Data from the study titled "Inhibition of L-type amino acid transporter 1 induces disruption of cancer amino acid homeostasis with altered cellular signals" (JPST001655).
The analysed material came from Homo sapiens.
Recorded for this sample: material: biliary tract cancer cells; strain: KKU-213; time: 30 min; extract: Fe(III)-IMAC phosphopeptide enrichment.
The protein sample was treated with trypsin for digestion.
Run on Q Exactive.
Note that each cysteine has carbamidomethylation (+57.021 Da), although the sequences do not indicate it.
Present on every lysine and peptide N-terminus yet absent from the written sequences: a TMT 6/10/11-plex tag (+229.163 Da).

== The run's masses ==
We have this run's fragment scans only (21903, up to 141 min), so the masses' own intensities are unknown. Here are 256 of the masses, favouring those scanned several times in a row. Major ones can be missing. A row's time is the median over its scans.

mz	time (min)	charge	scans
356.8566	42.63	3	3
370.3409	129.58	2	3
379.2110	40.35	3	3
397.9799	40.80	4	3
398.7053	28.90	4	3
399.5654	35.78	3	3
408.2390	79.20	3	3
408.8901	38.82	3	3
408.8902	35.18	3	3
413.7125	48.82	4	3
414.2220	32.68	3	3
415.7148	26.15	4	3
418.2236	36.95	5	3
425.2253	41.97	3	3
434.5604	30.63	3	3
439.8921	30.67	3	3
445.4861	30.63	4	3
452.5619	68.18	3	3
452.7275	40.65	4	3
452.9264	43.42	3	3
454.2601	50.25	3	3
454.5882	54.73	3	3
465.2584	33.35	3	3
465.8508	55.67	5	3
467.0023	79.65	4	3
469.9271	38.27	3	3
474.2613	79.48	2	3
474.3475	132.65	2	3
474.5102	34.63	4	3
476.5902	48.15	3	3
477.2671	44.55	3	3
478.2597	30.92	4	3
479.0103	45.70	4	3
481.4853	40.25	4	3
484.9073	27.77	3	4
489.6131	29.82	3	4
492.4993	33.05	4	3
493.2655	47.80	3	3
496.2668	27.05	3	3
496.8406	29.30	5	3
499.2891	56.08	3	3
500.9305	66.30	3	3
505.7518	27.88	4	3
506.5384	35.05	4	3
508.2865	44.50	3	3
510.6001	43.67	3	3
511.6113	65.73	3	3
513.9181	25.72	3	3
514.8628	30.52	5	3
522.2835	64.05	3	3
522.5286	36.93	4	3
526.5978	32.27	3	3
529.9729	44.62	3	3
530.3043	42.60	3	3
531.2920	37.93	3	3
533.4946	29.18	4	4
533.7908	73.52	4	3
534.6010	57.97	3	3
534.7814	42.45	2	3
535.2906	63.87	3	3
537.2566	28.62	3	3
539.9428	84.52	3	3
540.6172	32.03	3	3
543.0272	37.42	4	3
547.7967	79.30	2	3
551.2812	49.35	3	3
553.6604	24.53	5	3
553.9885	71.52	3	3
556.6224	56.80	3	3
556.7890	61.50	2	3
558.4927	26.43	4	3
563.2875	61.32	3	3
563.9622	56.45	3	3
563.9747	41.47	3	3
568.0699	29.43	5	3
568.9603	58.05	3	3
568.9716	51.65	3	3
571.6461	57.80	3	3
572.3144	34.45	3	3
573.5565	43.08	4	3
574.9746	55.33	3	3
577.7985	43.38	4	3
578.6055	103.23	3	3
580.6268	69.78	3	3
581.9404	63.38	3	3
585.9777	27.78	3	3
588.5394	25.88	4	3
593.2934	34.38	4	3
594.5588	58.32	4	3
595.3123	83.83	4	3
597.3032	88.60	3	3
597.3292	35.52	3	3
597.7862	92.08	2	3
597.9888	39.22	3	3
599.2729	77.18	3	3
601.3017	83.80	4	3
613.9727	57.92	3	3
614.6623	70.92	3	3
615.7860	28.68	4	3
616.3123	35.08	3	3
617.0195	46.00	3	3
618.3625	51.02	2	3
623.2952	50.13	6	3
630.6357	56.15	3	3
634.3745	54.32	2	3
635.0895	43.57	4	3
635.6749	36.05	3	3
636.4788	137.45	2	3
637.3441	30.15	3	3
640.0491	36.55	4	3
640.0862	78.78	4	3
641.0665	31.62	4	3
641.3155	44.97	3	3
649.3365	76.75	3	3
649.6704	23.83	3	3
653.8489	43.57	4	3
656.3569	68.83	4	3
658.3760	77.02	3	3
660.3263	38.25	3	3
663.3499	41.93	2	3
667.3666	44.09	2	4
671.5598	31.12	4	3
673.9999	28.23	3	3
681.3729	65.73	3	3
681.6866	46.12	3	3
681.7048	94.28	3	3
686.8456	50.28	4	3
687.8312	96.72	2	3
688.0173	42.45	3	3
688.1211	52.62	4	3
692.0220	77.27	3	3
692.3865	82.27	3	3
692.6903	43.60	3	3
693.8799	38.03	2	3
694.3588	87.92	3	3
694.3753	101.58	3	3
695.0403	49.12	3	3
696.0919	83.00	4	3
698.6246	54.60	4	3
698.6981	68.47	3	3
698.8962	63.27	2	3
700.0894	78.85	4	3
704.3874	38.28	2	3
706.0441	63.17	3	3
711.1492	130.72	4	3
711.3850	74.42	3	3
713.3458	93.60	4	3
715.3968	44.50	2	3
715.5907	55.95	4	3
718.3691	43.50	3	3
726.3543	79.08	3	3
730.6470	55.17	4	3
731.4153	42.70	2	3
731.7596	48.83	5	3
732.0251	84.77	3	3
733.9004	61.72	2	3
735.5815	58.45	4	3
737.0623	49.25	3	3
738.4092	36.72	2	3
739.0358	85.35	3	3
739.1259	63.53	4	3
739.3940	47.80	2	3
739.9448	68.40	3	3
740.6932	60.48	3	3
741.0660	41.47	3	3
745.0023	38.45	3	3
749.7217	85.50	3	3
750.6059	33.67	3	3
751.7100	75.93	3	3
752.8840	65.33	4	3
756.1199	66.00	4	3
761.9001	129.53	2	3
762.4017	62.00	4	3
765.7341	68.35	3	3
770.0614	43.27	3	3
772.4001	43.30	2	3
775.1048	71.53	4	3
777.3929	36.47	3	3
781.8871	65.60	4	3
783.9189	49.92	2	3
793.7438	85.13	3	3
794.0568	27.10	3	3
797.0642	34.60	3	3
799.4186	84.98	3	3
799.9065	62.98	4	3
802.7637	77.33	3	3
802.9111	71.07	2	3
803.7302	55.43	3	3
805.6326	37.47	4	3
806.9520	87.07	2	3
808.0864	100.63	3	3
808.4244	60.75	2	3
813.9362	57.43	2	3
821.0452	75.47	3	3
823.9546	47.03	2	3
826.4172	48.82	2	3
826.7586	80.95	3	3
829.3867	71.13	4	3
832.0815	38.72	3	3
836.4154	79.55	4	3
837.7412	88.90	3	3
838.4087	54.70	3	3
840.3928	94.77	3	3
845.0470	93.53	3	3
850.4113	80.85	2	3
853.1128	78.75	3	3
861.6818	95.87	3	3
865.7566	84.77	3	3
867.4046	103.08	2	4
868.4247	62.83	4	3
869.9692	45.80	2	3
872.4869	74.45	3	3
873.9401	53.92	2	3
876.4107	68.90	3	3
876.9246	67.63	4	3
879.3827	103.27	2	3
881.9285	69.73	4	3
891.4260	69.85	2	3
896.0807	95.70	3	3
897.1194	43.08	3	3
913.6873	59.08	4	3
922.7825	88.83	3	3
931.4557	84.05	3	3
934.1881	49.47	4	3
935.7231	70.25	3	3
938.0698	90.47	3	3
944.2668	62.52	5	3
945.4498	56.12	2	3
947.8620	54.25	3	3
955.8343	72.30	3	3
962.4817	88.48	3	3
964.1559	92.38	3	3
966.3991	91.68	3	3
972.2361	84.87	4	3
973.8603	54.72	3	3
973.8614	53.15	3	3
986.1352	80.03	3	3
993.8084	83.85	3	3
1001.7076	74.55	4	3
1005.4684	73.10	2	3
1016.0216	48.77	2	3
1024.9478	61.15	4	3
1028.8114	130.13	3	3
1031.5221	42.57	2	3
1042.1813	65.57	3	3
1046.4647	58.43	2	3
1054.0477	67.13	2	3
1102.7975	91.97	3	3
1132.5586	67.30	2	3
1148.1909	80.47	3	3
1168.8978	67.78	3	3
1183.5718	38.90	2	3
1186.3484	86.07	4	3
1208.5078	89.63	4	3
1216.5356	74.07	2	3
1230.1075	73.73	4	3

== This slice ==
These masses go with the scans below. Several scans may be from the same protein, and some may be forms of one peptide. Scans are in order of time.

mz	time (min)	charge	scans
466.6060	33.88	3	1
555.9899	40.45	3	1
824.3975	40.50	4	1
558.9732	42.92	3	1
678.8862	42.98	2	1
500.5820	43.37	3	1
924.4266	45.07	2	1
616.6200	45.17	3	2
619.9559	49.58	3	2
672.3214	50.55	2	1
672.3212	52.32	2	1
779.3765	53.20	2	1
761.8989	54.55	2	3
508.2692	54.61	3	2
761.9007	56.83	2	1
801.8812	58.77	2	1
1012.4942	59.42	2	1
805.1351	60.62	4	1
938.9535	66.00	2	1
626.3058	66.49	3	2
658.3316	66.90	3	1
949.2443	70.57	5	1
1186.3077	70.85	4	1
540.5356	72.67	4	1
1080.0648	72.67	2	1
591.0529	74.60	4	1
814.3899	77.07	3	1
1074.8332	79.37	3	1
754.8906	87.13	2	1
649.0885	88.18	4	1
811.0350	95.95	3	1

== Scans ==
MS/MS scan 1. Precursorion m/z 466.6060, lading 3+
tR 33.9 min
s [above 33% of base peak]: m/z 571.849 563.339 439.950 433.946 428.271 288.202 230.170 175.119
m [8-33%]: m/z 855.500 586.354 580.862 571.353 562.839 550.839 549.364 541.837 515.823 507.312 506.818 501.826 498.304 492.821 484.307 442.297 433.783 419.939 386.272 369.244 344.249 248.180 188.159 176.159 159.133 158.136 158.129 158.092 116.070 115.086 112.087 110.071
Interpretation: RKAS(+79.97)ELR
Certainty: confident
Protein: General transcription factor IIF subunit 1 (GTF2F1, P35269)
Annotated peaks: 175.119: y1, 288.202: y2, 433.946: parent-H3PO4+++, 230.170: intact tag, 112.087: imm R-NH3, 506.818: b5-H3PO4++, 158.092: y1-NH3, 386.272: b1, 442.297: b4-H3PO4++

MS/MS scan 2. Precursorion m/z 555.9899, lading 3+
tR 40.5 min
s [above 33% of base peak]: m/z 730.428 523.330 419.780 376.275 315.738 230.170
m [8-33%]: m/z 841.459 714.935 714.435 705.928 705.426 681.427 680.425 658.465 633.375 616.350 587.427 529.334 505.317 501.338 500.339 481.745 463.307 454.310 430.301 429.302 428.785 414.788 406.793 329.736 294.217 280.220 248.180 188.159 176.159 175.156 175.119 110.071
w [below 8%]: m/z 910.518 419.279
Interpretation: KAPT(+79.97)PQEK
Certainty: confident
Protein: General transcription factor IIF subunit 1 (GTF2F1, P35269)
Annotated peaks: 419.780: b4-H3PO4++, 230.170: intact tag, 730.428: y4, 523.330: parent-H3PO4+++, 376.275: y1, 329.736: b2++, 294.217: b1++, 505.317: y2, 587.427: b1, 633.375: y3, 658.465: b2, 616.350: y3-NH3, 910.518: y6-H3PO4

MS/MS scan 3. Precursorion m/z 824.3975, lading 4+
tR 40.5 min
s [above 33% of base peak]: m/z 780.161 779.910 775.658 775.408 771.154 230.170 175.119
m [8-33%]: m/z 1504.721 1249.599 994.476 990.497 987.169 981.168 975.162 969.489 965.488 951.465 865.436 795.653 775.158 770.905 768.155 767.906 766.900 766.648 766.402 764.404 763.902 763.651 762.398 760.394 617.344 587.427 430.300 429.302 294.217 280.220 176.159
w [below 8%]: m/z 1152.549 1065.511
Interpretation: KPS(+79.97)GGSSRGNS(+79.97)RPGTPSAEGGSTSSTLR as its M+1 isotope
Certainty: doubtful
Not ruled out: KPS(+79.97)GGSS(+79.97)RGNSRPGTPSAEGGSTSSTLR as its M+1 isotope (doubtful); KPS(+79.97)GGS(+79.97)SRGNSRPGTPSAEGGSTSSTLR as its M+1 isotope (doubtful); KPSGGS(+79.97)SRGNS(+79.97)RPGTPSAEGGSTSSTLR as its M+1 isotope (doubtful)
Protein: General transcription factor IIF subunit 1 (GTF2F1, P35269), if the peptide is right
Annotated peaks for the leading candidate: 230.170: intact tag, 175.119: y1, 865.436: y9, 587.427: b1, 1249.599: y13, 294.217: b1++, 994.476: y10, 1504.721: y16, 1152.549: y12, 1065.511: y11

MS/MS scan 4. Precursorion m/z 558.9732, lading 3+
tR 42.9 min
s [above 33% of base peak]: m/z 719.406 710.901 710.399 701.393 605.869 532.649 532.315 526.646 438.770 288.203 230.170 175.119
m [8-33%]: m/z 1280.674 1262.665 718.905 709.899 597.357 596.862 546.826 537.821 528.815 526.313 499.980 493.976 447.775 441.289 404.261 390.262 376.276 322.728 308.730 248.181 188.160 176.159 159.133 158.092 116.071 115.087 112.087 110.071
Interpretation: GKYS(+79.97)PTVQTR
Certainty: fairly confident
Protein: Periplakin (PPL, O60437)
Annotated peaks: 230.170: intact tag, 175.119: y1, 701.393: y6, 438.770: b4-H3PO4++, 526.646: parent-H3PO4+++ M+1, 158.092: y1-NH3, 526.313: parent-H3PO4+++, 537.821: b6-H3PO4++, 322.728: b2++, 112.087: imm R-NH3, 404.261: b3++

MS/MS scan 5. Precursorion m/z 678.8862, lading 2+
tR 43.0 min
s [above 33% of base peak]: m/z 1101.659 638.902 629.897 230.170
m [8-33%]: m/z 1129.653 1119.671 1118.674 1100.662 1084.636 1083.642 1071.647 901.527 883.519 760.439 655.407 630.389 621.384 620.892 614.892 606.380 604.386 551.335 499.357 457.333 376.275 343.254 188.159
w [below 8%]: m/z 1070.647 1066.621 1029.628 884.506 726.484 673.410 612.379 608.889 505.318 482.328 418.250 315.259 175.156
Interpretation: IRSS(+79.97)VEK
Certainty: fairly confident
Not ruled out: IRS(+79.97)SVEK (doubtful)
Protein: Peptidyl-prolyl cis-trans isomerase G (PPIG, Q13427)
Annotated peaks for the leading candidate: 629.897: parent-H3PO4++, 230.170: intact tag, 655.407: b4-H3PO4, 376.275: y1, 499.357: b2, 604.386: y3, 883.519: b6-H3PO4, 343.254: b1, 760.439: y5-H3PO4, 673.410: y4-H3PO4, 315.259: a1, 505.318: y2, 482.328: b2-NH3

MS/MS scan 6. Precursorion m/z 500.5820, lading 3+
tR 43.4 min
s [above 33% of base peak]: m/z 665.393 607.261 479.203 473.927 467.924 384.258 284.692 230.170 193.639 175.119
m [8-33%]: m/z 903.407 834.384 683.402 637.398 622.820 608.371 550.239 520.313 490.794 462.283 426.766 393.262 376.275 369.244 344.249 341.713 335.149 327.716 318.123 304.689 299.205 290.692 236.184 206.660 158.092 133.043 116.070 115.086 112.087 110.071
Interpretation: RLS(+79.97)GGLGAGSCR
Certainty: confident
Protein: Keratin, type I cytoskeletal 17 (KRT17, Q04695) (or a close relative), a common contaminant
Annotated peaks: 607.261: y6, 193.639: b1++, 479.203: y4, 230.170: intact tag, 175.119: y1, 467.924: parent-H3PO4+++, 284.692: b3-H3PO4++, 550.239: y5, 133.043: imm C(cam), 318.123: y2-NH3, 158.092: y1-NH3, 341.713: b5-H3PO4++, 112.087: imm R-NH3, 490.794: b9-H3PO4++, 462.283: b8-H3PO4++, 426.766: b7-H3PO4++, 834.384: y9, 335.149: y2, 903.407: y10-H3PO4

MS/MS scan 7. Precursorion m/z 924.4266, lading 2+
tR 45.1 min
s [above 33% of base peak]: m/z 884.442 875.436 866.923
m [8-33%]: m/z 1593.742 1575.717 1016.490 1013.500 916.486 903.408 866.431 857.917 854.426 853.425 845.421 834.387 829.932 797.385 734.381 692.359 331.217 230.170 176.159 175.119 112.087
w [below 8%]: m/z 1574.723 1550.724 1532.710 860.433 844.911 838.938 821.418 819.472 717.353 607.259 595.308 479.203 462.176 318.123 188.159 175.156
Against scan 6, the neutral mass is about 348.11 Da heavier. The peaks in common include scan 6's y1, y4, y6 and y9.
Interpretation: TSCRLS(+79.97)GGLGAGSCR
Certainty: confident
Protein: Keratin, type I cytoskeletal 17 (KRT17, Q04695) (or a close relative), a common contaminant
Annotated peaks: 875.436: parent-H3PO4++, 230.170: intact tag, 175.119: y1, 834.387: y9, 903.408: y10-H3PO4, 1016.490: y11-H3PO4, 734.381: b4, 112.087: imm R-NH3, 916.486: b6-H3PO4, 331.217: b1, 717.353: b4-NH3, 318.123: y2-NH3, 607.259: y6, 479.203: y4, 462.176: y4-NH3

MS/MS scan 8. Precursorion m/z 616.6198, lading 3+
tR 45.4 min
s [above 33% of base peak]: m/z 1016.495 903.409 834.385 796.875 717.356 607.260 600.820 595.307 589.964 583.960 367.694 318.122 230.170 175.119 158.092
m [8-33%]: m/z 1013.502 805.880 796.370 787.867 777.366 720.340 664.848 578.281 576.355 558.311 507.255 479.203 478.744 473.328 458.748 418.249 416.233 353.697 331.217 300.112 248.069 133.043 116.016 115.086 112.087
The same neutral mass as scan 7, at another charge and at about the same time. The peaks in common include scan 7's b1, y1, y4, y6 and y9.
Interpretation: TSCRLS(+79.97)GGLGAGSCR
Certainty: confident
Protein: Keratin, type I cytoskeletal 17 (KRT17, Q04695) (or a close relative), a common contaminant
Annotated peaks: 583.960: parent-H3PO4+++, 607.260: y6, 230.170: intact tag, 367.694: b4++, 175.119: y1, 903.409: y10-H3PO4, 600.820: b10-H3PO4++, 834.385: y9, 717.356: b4-NH3, 318.122: y2-NH3, 1016.495: y11-H3PO4, 158.092: y1-NH3, 479.203: y4, 112.087: imm R-NH3, 578.281: b3, 664.848: b12-H3PO4++, 133.043: imm C(cam), 418.249: b2, 720.340: y7, 458.748: b6-H3PO4++, 331.217: b1, 248.069: int(SC), 777.366: y8

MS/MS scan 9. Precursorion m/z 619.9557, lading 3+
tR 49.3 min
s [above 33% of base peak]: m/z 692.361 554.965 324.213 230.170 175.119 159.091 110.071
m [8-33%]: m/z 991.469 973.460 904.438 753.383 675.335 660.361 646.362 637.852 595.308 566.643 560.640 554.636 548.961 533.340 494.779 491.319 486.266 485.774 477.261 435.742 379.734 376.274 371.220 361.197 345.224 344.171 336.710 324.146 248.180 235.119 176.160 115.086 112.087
Interpretation: FRRS(+79.97)ET(+79.97)PPHWR
Certainty: confident
Protein: Peptidyl-prolyl cis-trans isomerase G (PPIG, Q13427)
Annotated peaks: 692.361: y5, 159.091: imm W, 175.119: y1, 230.170: intact tag, 110.071: imm H, 595.308: y4, 379.734: b4-H3PO4++, 112.087: imm R-NH3, 235.119: int(PH), 533.340: b2, 675.335: y5-NH3, 345.224: b3++, 904.438: y7-H3PO4, 344.171: y2-NH3, 336.710: b3-NH3++, 361.197: y2, 324.146: int(HW)

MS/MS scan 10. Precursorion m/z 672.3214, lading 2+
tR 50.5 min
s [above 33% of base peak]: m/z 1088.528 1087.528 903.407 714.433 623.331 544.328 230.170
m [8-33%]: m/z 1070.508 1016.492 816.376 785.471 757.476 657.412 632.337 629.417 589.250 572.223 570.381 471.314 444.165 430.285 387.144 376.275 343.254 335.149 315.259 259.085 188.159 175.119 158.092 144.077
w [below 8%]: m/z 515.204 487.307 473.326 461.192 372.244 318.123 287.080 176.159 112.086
Interpretation: LSGGLGAGS(+79.97)CR
Certainty: confident
Protein: Keratin, type I cytoskeletal 17 (KRT17, Q04695) (or a close relative), a common contaminant
Annotated peaks: 230.170: intact tag, 623.331: parent-H3PO4++, 714.433: b6, 903.407: y10-H3PO4, 544.328: b4, 315.259: a1, 175.119: y1, 343.254: b1, 785.471: b7, 335.149: y2, 657.412: b5, 629.417: a5, 430.285: b2, 816.376: y9-H3PO4, 757.476: a7, 589.250: y6-H3PO4, 158.092: y1-NH3, 487.307: b3, 461.192: y4-H3PO4, 112.086: imm R-NH3, 318.123: y2-NH3

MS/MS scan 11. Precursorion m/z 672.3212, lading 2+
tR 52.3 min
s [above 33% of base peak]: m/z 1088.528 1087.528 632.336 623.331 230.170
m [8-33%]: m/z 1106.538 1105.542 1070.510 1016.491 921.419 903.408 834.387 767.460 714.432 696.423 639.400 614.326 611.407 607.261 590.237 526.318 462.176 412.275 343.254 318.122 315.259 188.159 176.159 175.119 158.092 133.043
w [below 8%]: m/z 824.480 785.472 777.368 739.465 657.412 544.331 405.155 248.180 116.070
Compared with scan 6, this peptide measures about 156.10 Da lighter. The peaks in common include that scan's y1, y6 and y9.
Interpretation: LS(+79.97)GGLGAGSCR
Certainty: confident
Protein: Keratin, type I cytoskeletal 17 (KRT17, Q04695) (or a close relative), a common contaminant
Annotated peaks: 230.170: intact tag, 623.331: parent-H3PO4++, 175.119: y1, 315.259: a1, 412.275: b2-H3PO4, 903.408: y10-H3PO4, 343.254: b1, 696.423: b6-H3PO4, 834.387: y9, 318.122: y2-NH3, 526.318: b4-H3PO4, 607.261: y6, 767.460: b7-H3PO4, 158.092: y1-NH3, 133.043: imm C(cam), 590.237: y6-NH3, 639.400: b5-H3PO4, 462.176: y4-NH3, 824.480: b8-H3PO4, 405.155: y3-NH3, 777.368: y8

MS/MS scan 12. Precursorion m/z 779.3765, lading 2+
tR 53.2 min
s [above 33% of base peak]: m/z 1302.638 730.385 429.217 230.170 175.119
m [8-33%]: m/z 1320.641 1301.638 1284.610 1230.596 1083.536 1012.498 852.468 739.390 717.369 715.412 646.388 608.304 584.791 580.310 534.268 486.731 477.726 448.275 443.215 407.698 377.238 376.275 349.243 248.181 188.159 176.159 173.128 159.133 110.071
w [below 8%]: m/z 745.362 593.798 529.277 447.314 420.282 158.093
Interpretation: FACHS(+79.97)ASLTVR
Certainty: confident
Protein: Non-POU domain-containing octamer-binding protein (NONO, Q15233)
Annotated peaks: 230.170: intact tag, 730.385: parent-H3PO4++, 175.119: y1, 110.071: imm H, 486.731: b7-H3PO4++, 377.238: b1, 349.243: a1, 448.275: b2, 608.304: b3, 1083.536: y10-H3PO4, 580.310: a3, 852.468: y8-H3PO4, 646.388: y6, 715.412: y7-H3PO4, 717.369: a4, 443.215: b6-H3PO4++, 1012.498: y9-H3PO4, 407.698: b5-H3PO4++, 745.362: b4, 158.093: y1-NH3, 593.798: b9-H3PO4++, 420.282: a2

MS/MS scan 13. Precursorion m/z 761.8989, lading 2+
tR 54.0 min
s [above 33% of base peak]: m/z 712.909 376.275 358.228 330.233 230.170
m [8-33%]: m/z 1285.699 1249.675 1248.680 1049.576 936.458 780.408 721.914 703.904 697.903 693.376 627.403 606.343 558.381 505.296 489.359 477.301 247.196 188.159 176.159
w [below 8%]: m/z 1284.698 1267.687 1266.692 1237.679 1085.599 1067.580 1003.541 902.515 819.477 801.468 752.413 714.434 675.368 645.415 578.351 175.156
Interpretation: QFTSSSS(+79.97)IK
Certainty: leaning
Not ruled out: QFTSSS(+79.97)SIK (doubtful)
Protein: Keratin, type I cytoskeletal 17 (KRT17, Q04695) (or a close relative), a common contaminant
Annotated peaks for the leading candidate: 230.170: intact tag, 358.228: b1, 376.275: y1, 712.909: parent-H3PO4++, 330.233: a1, 505.296: b2, 780.408: b5, 606.343: b3, 489.359: y2, 693.376: b4, 477.301: a2, 558.381: y3-H3PO4, 936.458: b7-H3PO4, 819.477: y6-H3PO4, 578.351: a3, 645.415: y4-H3PO4, 675.368: b4-H2O, 752.413: a5

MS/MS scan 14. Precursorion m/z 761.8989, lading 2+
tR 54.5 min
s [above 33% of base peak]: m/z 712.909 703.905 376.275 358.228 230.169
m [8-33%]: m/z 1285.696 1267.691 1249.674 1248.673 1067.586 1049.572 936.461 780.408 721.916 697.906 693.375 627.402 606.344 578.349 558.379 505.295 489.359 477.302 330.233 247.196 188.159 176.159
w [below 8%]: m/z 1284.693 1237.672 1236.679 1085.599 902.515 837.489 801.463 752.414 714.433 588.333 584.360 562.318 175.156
Interpretation: QFTSSSS(+79.97)IK
Certainty: fairly confident
Not ruled out: QFTSSS(+79.97)SIK (doubtful)
Protein: Keratin, type I cytoskeletal 17 (KRT17, Q04695) (or a close relative), a common contaminant
Annotated peaks for the leading candidate: 230.169: intact tag, 358.228: b1, 376.275: y1, 712.909: parent-H3PO4++, 330.233: a1, 505.295: b2, 489.359: y2, 606.344: b3, 936.461: b7-H3PO4, 693.375: b4, 477.302: a2, 780.408: b5, 1067.586: y8-H3PO4, 558.379: y3-H3PO4, 578.349: a3, 752.414: a5, 588.333: b3-H2O

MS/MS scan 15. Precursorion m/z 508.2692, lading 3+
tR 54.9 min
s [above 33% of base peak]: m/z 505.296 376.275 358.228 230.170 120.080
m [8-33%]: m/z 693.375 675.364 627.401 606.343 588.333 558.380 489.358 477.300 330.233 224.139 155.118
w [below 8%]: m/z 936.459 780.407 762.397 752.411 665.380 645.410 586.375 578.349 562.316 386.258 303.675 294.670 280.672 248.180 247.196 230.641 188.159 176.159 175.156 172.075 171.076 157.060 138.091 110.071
The same neutral mass as scan 14, at another charge and at about the same time. Recurring here: scan 14's b1, b2, b3, b4, b5, y1 and y2.
Interpretation: QFTSSSS(+79.97)IK
Certainty: leaning
Not ruled out: QFTSSS(+79.97)SIK (doubtful)
Protein: Keratin, type I cytoskeletal 17 (KRT17, Q04695) (or a close relative), a common contaminant
Annotated peaks for the leading candidate: 376.275: y1, 358.228: b1, 230.170: intact tag, 505.296: b2, 120.080: imm F, 606.343: b3, 330.233: a1, 675.364: b4-H2O, 489.358: y2, 693.375: b4, 477.300: a2, 558.380: y3-H3PO4, 588.333: b3-H2O, 665.380: a4, 578.349: a3, 936.459: b7-H3PO4, 752.411: a5, 780.407: b5, 762.397: b5-H2O, 645.410: y4-H3PO4

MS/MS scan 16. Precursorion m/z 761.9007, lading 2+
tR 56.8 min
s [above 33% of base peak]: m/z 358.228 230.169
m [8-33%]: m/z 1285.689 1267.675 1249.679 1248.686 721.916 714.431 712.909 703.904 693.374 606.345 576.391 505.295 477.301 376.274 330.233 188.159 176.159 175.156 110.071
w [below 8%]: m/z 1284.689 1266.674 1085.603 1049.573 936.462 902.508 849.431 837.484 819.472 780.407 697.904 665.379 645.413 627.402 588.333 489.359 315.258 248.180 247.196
The same precursor as scan 14, but 2 min later. A modification may sit on another residue here, which would move the fragments between the two sites. Shared peaks include scan 14's b1, b2, b3, b4, b5, y1 and y2.
Interpretation: QFTSSS(+79.97)SIK
Certainty: fairly confident
Protein: Keratin, type I cytoskeletal 17 (KRT17, Q04695) (or a close relative), a common contaminant
Annotated peaks: 230.169: intact tag, 358.228: b1, 376.274: y1, 712.909: parent-H3PO4++, 505.295: b2, 330.233: a1, 693.374: b4, 477.301: a2, 576.391: y3, 606.345: b3, 489.359: y2, 780.407: b5, 849.431: b6-H3PO4, 665.379: a4, 819.472: y6-H3PO4, 936.462: b7-H3PO4, 645.413: y4-H3PO4, 588.333: b3-H2O

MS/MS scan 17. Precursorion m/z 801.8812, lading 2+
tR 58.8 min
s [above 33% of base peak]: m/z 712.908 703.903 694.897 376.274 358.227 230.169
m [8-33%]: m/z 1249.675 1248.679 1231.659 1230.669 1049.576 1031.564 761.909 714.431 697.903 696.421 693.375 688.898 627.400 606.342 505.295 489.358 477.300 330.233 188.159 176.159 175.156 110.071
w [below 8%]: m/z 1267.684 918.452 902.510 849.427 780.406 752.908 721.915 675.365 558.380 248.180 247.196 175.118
Against scan 16, the neutral mass is about 79.96 Da heavier. Shared peaks include scan 16's b1, b2, b3, b4, b5, y1 and y2.
Interpretation: QFTSSS(+79.97)S(+79.97)IK
Certainty: fairly confident
Protein: Keratin, type I cytoskeletal 17 (KRT17, Q04695) (or a close relative), a common contaminant
Annotated peaks: 230.169: intact tag, 358.227: b1, 376.274: y1, 505.295: b2, 330.233: a1, 606.342: b3, 693.375: b4, 489.358: y2, 477.300: a2, 780.406: b5, 558.380: y3-H3PO4, 675.365: b4-H2O, 849.427: b6-H3PO4

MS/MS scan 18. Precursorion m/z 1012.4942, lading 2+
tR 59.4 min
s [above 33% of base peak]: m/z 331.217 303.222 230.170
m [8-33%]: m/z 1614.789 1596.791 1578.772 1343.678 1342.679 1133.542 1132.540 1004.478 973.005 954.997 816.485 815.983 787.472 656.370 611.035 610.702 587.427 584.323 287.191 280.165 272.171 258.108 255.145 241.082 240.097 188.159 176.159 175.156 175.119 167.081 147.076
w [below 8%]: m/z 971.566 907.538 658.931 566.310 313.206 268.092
Interpretation: TPSS(+79.97)PLQSCTPSLSPR
Certainty: leaning
Not ruled out: TPS(+79.97)SPLQSCTPSLSPR (doubtful)
Protein: Adrenocortical dysplasia protein homolog (ACD, Q96AP0)
Annotated peaks for the leading candidate: 230.170: intact tag, 331.217: b1, 303.222: a1, 584.323: b4-H3PO4, 1343.678: y12 M+1, 255.145: y2-NH3, 1342.679: y12, 656.370: y6, 272.171: y2, 1004.478: y9, 175.119: y1, 1133.542: y10 M+1, 1132.540: y10

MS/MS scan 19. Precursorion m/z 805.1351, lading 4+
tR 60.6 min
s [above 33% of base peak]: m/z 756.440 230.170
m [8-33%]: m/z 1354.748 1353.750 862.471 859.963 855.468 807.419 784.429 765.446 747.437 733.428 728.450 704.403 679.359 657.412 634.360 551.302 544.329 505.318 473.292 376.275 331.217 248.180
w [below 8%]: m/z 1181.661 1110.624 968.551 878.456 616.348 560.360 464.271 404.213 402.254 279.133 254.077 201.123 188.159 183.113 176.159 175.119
Interpretation: FSSQQAATKQS(+79.97)NASS(+79.97)DVEVEEK
Certainty: tentative
Not ruled out: FSSQQAATKQS(+79.97)NAS(+79.97)SDVEVEEK (tentative); FSSQQAATKQSNAS(+79.97)S(+79.97)DVEVEEK (doubtful)
Protein: PC4 and SFRS1-interacting protein (PSIP1, O75475)
Annotated peaks for the leading candidate: 230.170: intact tag, 376.275: y1, 634.360: y3, 505.318: y2, 733.428: y4, 704.403: b9++, 679.359: b4, 862.471: y5, 807.419: b5, 551.302: b3, 859.963: b12-H3PO4++, 878.456: b6, 616.348: y3-H2O, 464.271: b2

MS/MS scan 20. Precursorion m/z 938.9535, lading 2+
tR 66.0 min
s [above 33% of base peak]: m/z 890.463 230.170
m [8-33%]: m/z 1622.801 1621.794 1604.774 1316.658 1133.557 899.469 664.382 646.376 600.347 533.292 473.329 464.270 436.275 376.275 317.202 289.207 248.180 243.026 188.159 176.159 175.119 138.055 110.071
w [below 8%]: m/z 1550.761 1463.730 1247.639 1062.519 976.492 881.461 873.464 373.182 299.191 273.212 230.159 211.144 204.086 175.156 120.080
Interpretation: SFS(+79.97)LASSSNSPISQR
Certainty: confident
Protein: Oxysterol-binding protein-related protein 11 (OSBPL11, Q9BXB4)
Annotated peaks: 230.170: intact tag, 317.202: b1, 175.119: y1, 533.292: b3-H3PO4, 464.270: b2, 289.207: a1, 436.275: a2, 646.376: b4-H3PO4, 600.347: y5, 1133.557: y11, 373.182: y3-NH3, 1062.519: y10, 120.080: imm F

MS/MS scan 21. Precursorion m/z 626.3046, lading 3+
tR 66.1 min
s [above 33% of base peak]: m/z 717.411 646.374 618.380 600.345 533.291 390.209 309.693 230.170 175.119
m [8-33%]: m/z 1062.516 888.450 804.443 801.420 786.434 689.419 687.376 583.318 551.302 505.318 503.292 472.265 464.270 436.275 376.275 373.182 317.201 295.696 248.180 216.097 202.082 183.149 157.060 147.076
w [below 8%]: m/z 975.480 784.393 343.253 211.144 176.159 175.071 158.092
The same neutral mass as scan 20, in a different charge state and at about the same time. Shared peaks include that scan's b1, b2, y1, y5 and y10.
Interpretation: SFS(+79.97)LASSSNSPISQR
Certainty: confident
Protein: Oxysterol-binding protein-related protein 11 (OSBPL11, Q9BXB4)
Annotated peaks: 646.374: b4-H3PO4, 533.291: b3-H3PO4, 600.345: y5, 230.170: intact tag, 390.209: y3, 717.411: b5-H3PO4, 175.119: y1, 687.376: y6, 464.270: b2, 317.201: b1, 183.149: int(PI-CO), 503.292: y4, 801.420: y7, 157.060: int(SS-H2O), 202.082: int(SN), 373.182: y3-NH3, 216.097: int(SQ), 888.450: y8, 1062.516: y10, 804.443: b6-H3PO4, 147.076: int(SS-CO), 436.275: a2, 583.318: y5-NH3, 975.480: y9, 158.092: y1-NH3, 175.071: int(SS), 784.393: y7-NH3, 211.144: int(PI)

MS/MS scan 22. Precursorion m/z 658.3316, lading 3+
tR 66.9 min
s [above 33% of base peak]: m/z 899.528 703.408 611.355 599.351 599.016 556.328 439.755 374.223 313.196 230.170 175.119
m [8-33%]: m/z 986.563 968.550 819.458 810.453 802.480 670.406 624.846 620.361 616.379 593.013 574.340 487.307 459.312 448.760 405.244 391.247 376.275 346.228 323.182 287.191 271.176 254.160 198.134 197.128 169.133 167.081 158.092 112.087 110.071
Interpretation: GSLS(+79.97)PRS(+79.97)PVSSLQIR
Certainty: confident
Protein: Protein AF-10 (MLLT10, P55197)
Annotated peaks: 556.328: b4-H3PO4, 899.528: y8, 599.351: y5-NH3, 175.119: y1, 230.170: intact tag, 374.223: b2, 703.408: y6, 611.355: y11-H3PO4++, 459.312: a3, 487.307: b3, 405.244: b6-H3PO4++, 968.550: y9-H3PO4, 158.092: y1-NH3, 346.228: a2, 112.087: imm R-NH3, 802.480: y7, 254.160: int(PR), 287.191: b1, 169.133: int(PV-CO), 197.128: int(PV), 616.379: y5, 271.176: y2-NH3

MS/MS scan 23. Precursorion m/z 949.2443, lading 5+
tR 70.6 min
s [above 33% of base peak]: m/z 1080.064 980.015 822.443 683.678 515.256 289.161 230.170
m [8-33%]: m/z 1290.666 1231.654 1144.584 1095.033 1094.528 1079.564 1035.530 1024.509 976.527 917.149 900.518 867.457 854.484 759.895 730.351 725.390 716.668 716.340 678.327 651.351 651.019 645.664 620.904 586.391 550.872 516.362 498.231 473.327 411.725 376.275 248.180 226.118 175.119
Interpretation: SKKS(+79.97)AS(+79.97)S(+79.97)ES(+79.97)EAENLEAQPQSTVRPEEIPPIPENR
Certainty: tentative
Not ruled out: S(+79.97)KKSAS(+79.97)S(+79.97)ES(+79.97)EAENLEAQPQSTVRPEEIPPIPENR (doubtful); S(+79.97)KKS(+79.97)AS(+79.97)SES(+79.97)EAENLEAQPQSTVRPEEIPPIPENR (doubtful)
Protein: Peptidyl-prolyl cis-trans isomerase G (PPIG, Q13427), if the peptide is right
Annotated peaks for the leading candidate: 980.015: y17++, 230.170: intact tag, 822.443: y7, 515.256: y4, 289.161: y2, 1080.064: y19++ M+1, 725.390: y6, 1079.564: y19++, 1290.666: y11, 1035.530: y18-NH3++, 175.119: y1, 226.118: int(QP), 550.872: b4-H3PO4++, 516.362: b3++, 867.457: y15++, 411.725: y7++, 498.231: y4-NH3, 586.391: b5-H3PO4++

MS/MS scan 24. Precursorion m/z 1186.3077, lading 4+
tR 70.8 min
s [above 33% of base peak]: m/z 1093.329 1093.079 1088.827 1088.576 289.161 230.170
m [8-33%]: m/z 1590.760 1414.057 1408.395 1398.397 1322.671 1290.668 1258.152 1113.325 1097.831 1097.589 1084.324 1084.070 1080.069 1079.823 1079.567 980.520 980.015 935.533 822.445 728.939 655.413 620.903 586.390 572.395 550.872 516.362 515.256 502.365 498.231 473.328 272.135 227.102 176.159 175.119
Interpretation: SKKS(+79.97)AS(+79.97)S(+79.97)ES(+79.97)EAENLEAQPQSTVRPEEIPPIPENR
Certainty: tentative
Not ruled out: S(+79.97)KKSAS(+79.97)S(+79.97)ES(+79.97)EAENLEAQPQSTVRPEEIPPIPENR (doubtful)
Protein: Peptidyl-prolyl cis-trans isomerase G (PPIG, Q13427), if the peptide is right
Annotated peaks for the leading candidate: 230.170: intact tag, 289.161: y2, 550.872: b4-H3PO4++, 1080.069: y19++ M+1, 822.445: y7, 980.520: y17++ M+1, 515.256: y4, 586.390: b5-H3PO4++, 516.362: b3++, 498.231: y4-NH3, 175.119: y1, 980.015: y17++, 935.533: y8, 1290.668: y11, 1079.567: y19++, 272.135: y2-NH3

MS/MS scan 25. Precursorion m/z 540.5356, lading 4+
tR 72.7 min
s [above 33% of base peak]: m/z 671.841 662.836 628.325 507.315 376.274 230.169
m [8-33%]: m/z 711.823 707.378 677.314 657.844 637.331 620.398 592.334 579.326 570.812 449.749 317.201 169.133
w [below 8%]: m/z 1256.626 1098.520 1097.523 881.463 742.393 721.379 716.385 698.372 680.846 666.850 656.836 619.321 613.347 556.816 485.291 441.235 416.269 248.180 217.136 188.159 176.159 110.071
Interpretation: SVS(+79.97)QERLEDSVLMK
Certainty: confident
Protein: Rho GTPase-activating protein 21 (ARHGAP21, Q5T5U3)
Annotated peaks: 628.325: b9-H3PO4++, 507.315: y2, 376.274: y1, 671.841: b10-H3PO4++, 230.169: intact tag, 620.398: y3, 570.812: b8-H3PO4++, 449.749: b6-H3PO4++, 317.201: b1, 711.823: b10-H2O++, 677.314: b9++, 721.379: b11-H3PO4++, 416.269: b2, 485.291: b3-H3PO4, 742.393: b5-H3PO4, 613.347: b4-H3PO4, 716.385: y10-NH3++

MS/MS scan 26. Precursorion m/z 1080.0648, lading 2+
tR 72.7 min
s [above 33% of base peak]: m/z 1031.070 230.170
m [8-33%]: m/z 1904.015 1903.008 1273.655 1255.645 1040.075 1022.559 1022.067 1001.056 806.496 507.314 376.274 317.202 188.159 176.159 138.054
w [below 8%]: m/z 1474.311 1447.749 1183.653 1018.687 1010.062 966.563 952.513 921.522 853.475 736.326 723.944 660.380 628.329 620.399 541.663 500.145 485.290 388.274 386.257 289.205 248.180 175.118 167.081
Same neutral mass as scan 25, in a different charge state and at about the same time. Shared peaks include that scan's b1, y1, y2 and y3.
Interpretation: SVS(+79.97)QERLEDSVLMK
Certainty: confident
Protein: Rho GTPase-activating protein 21 (ARHGAP21, Q5T5U3)
Annotated peaks: 1031.070: parent-H3PO4++, 230.170: intact tag, 1255.645: b9-H3PO4, 376.274: y1, 806.496: y5, 317.202: b1, 507.314: y2, 628.329: b9-H3PO4++, 620.399: y3, 660.380: y9++, 921.522: y6, 388.274: a2, 289.205: a1, 485.290: b3-H3PO4

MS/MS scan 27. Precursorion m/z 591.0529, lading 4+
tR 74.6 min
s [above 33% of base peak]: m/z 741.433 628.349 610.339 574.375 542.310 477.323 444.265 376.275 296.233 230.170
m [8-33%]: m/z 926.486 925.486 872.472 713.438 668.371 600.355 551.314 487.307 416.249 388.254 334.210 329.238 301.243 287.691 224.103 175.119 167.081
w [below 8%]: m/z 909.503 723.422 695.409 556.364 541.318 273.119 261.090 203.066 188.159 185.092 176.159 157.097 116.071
Interpretation: VDPSLMEDSDDGPSLPTK
Certainty: confident
Protein: Protein RER1 (RER1, O15258)
Annotated peaks: 574.375: y3, 444.265: b2, 230.170: intact tag, 628.349: b4, 741.433: b5, 477.323: y2, 376.275: y1, 610.339: b4-H2O, 713.438: a5, 287.691: y3++, 600.355: a4, 329.238: b1, 167.081: int(PS-H2O), 872.472: b6, 301.243: a1, 556.364: y3-H2O, 541.318: b3, 723.422: b5-H2O, 261.090: int(ME), 185.092: int(PS), 157.097: int(PS-CO), 203.066: int(DS)

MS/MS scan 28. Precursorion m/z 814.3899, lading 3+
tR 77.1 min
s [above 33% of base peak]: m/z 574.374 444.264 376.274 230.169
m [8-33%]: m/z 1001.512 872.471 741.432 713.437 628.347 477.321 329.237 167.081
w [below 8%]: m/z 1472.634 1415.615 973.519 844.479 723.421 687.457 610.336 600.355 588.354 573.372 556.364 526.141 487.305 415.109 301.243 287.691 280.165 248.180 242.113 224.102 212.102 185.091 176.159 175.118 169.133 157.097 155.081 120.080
Relative to scan 27, this peptide measures about 79.97 Da heavier. Recurring here: that scan's b2, b4, b5, b6, y1, y2, y3 and y3++.
Interpretation: VDPSLMEDS(+79.97)DDGPSLPTK
Certainty: fairly confident
Not ruled out: VDPSLMEDSDDGPS(+79.97)LPTK (doubtful)
Protein: Protein RER1 (RER1, O15258)
Annotated peaks for the leading candidate: 574.374: y3, 444.264: b2, 230.169: intact tag, 376.274: y1, 741.432: b5, 477.321: y2, 872.471: b6, 713.437: a5, 628.347: b4, 167.081: int(PS-H2O), 1001.512: b7, 329.237: b1, 287.691: y3++, 157.097: int(PS-CO), 687.457: y4, 224.102: int(GPS-H2O), 610.336: b4-H2O, 185.091: int(PS), 1415.615: b11-H3PO4, 844.479: a6, 301.243: a1, 155.081: int(GP), 242.113: int(GPS), 723.421: b5-H2O, 600.355: a4, 973.519: a7, 1472.634: b12-H3PO4, 556.364: y3-H2O

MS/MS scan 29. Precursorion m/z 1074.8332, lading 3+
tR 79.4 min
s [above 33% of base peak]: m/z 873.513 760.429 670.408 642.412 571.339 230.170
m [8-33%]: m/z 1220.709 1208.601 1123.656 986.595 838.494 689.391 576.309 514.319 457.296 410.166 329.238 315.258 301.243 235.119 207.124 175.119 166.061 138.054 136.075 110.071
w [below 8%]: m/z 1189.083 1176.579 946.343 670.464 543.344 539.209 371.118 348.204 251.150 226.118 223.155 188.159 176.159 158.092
Interpretation: VQGGVPAGS(+79.97)DEYEDECPHLIALSSLNR
Certainty: fairly confident
Not ruled out: VQGGVPAGSDEY(+79.97)EDECPHLIALSSLNR (doubtful)
Protein: Serine/threonine-protein kinase RIO2 (RIOK2, Q9BVS4)
Annotated peaks for the leading candidate: 670.408: b5, 571.339: b4, 230.170: intact tag, 642.412: a5, 873.513: y8, 760.429: y7, 986.595: y9, 235.119: int(PH), 1220.709: y11, 110.071: imm H, 207.124: int(PH-CO), 329.238: b1, 576.309: y5, 175.119: y1, 457.296: b2, 838.494: b7, 689.391: y6, 514.319: b3, 1123.656: y10, 136.075: imm Y, 1208.601: b11-H3PO4, 301.243: a1, 543.344: a4, 348.204: int(PHL), 251.150: int(HL), 223.155: int(HL-CO), 158.092: y1-NH3, 226.118: int(PAG)

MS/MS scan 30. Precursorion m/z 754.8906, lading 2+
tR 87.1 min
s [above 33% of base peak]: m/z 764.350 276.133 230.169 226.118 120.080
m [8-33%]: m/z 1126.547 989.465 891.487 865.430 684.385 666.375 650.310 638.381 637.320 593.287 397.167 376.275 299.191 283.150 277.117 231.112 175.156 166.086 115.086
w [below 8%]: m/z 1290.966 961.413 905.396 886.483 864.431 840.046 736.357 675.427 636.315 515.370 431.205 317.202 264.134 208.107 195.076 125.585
Interpretation: S(+79.97)PVGNPQLIQF
Certainty: confident
Protein: Meiosis regulator and mRNA stability factor 1 (MARF1, Q9Y4F3)
Annotated peaks: 764.350: b5, 120.080: imm F, 230.169: intact tag, 226.118: int(PQ), 276.133: y2-H2O, 397.167: b1, 593.287: b3, 666.375: b5-H3PO4, 277.117: y2-NH3, 891.487: b7-H3PO4, 166.086: y1, 989.465: b7, 650.310: b4, 736.357: a5

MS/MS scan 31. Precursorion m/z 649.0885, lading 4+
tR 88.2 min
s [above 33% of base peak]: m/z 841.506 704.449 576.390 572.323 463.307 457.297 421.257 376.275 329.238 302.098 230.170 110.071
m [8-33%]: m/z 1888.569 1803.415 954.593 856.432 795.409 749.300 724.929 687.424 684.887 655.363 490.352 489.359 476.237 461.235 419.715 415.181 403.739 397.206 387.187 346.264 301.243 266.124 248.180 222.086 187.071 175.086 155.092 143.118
Interpretation: VQDTS(+79.97)NTGLGEDIIHQLSK
Certainty: tentative
Not ruled out: VQDT(+79.97)SNTGLGEDIIHQLSK (tentative); VQDTSNT(+79.97)GLGEDIIHQLSK (doubtful)
Protein: WD repeat-containing protein 75 (WDR75, Q8IWA0)
Annotated peaks for the leading candidate: 576.390: y3, 572.323: b3, 110.071: imm H, 463.307: y2, 704.449: y4, 230.170: intact tag, 841.506: y5, 376.275: y1, 302.098: int(GED), 457.297: b2, 421.257: y5++, 329.238: b1, 655.363: b4-H2O, 301.243: a1, 415.181: int(LGED), 687.424: y4-NH3, 684.887: y10++, 266.124: int(HQ), 954.593: y6, 187.071: int(GE), 856.432: b6-H3PO4

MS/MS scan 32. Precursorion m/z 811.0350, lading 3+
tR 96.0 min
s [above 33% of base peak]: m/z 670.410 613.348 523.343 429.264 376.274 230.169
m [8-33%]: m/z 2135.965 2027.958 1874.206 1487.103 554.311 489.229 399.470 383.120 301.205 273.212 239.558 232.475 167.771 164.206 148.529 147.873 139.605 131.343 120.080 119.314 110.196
Interpretation: AQPSS(+79.97)S(+79.97)EDELDNVFFK
Certainty: fairly confident
Protein: Rho GTPase-activating protein 21 (ARHGAP21, Q5T5U3)
Annotated peaks: 429.264: b2, 670.410: y3, 376.274: y1, 230.169: intact tag, 523.343: y2, 613.348: b4, 301.205: b1, 273.212: a1, 120.080: imm F

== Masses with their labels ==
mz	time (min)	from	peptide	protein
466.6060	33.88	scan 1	RKAS(+79.97)ELR	GTF2F1
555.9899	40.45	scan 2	KAPT(+79.97)PQEK	GTF2F1
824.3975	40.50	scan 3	KPS(+79.97)GGSSRGNS(+79.97)RPGTPSAEGGSTSSTLR as its M+1 isotope (only a guess)	GTF2F1, if the peptide is right
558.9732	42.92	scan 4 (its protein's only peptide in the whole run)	GKYS(+79.97)PTVQTR	PPL (rests on one peptide)
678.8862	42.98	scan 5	IRSS(+79.97)VEK (site uncertain)	PPIG
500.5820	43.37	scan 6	RLS(+79.97)GGLGAGSCR	KRT17 (or a close relative), a contaminant
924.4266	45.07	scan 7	TSCRLS(+79.97)GGLGAGSCR	KRT17 (or a close relative), a contaminant
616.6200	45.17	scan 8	TSCRLS(+79.97)GGLGAGSCR	KRT17 (or a close relative), a contaminant
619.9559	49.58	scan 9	FRRS(+79.97)ET(+79.97)PPHWR	PPIG
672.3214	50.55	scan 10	LSGGLGAGS(+79.97)CR	KRT17 (or a close relative), a contaminant
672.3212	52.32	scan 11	LS(+79.97)GGLGAGSCR	KRT17 (or a close relative), a contaminant
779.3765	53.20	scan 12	FACHS(+79.97)ASLTVR	NONO
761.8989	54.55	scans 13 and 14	QFTSSSS(+79.97)IK (site uncertain)	KRT17 (or a close relative), a contaminant
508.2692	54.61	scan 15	QFTSSSS(+79.97)IK (site uncertain)	KRT17 (or a close relative), a contaminant
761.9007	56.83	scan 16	QFTSSS(+79.97)SIK	KRT17 (or a close relative), a contaminant
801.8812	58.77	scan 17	QFTSSS(+79.97)S(+79.97)IK	KRT17 (or a close relative), a contaminant
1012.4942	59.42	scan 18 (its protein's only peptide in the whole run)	TPSS(+79.97)PLQSCTPSLSPR (site uncertain)	ACD (rests on one peptide)
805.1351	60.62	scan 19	FSSQQAATKQS(+79.97)NASS(+79.97)DVEVEEK (site uncertain)	PSIP1
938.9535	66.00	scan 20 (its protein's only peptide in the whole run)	SFS(+79.97)LASSSNSPISQR	OSBPL11 (rests on one peptide)
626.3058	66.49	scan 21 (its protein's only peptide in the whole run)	SFS(+79.97)LASSSNSPISQR	OSBPL11 (rests on one peptide)
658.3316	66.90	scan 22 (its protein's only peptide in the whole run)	GSLS(+79.97)PRS(+79.97)PVSSLQIR	MLLT10 (rests on one peptide)
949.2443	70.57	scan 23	SKKS(+79.97)AS(+79.97)S(+79.97)ES(+79.97)EAENLEAQPQSTVRPEEIPPIPENR (only a guess)	PPIG, if the peptide is right
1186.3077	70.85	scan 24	SKKS(+79.97)AS(+79.97)S(+79.97)ES(+79.97)EAENLEAQPQSTVRPEEIPPIPENR (only a guess)	PPIG, if the peptide is right
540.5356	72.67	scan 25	SVS(+79.97)QERLEDSVLMK	ARHGAP21
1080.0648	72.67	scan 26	SVS(+79.97)QERLEDSVLMK	ARHGAP21
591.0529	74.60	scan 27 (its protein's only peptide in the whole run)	VDPSLMEDSDDGPSLPTK	RER1 (rests on one peptide)
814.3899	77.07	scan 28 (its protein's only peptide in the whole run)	VDPSLMEDS(+79.97)DDGPSLPTK (site uncertain)	RER1 (rests on one peptide)
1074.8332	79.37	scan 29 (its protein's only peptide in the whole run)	VQGGVPAGS(+79.97)DEYEDECPHLIALSSLNR (site uncertain)	RIOK2 (rests on one peptide)
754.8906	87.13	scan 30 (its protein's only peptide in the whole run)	S(+79.97)PVGNPQLIQF	MARF1 (rests on one peptide)
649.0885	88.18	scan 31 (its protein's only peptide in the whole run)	VQDTS(+79.97)NTGLGEDIIHQLSK (site uncertain)	WDR75 (rests on one peptide)
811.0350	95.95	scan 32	AQPSS(+79.97)S(+79.97)EDELDNVFFK	ARHGAP21

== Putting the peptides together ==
- Scans 1 and 2: 2 peptides of General transcription factor IIF subunit 1 (GTF2F1, P35269). These scans cover residues 200-206 and 328-335 of its 517 residues. Scan 3 may belong here too.
- Scans 5 and 9: 2 peptides of Peptidyl-prolyl cis-trans isomerase G (PPIG, Q13427). These scans cover residues 353-363 and 714-720 of its 754 residues. Scans 23 and 24 may belong here too.
- Scans 6, 7, 8, 10, 11, 13, 14, 15, 16 and 17: 4 peptides of Keratin, type I cytoskeletal 17 (KRT17, Q04695), a common contaminant. These scans cover residues 7-15 and 27-41 of its 432 residues.
- Scans 25, 26 and 32: 2 peptides of Rho GTPase-activating protein 21 (ARHGAP21, Q5T5U3). These scans cover residues 457-470 and 1428-1443 of its 1958 residues.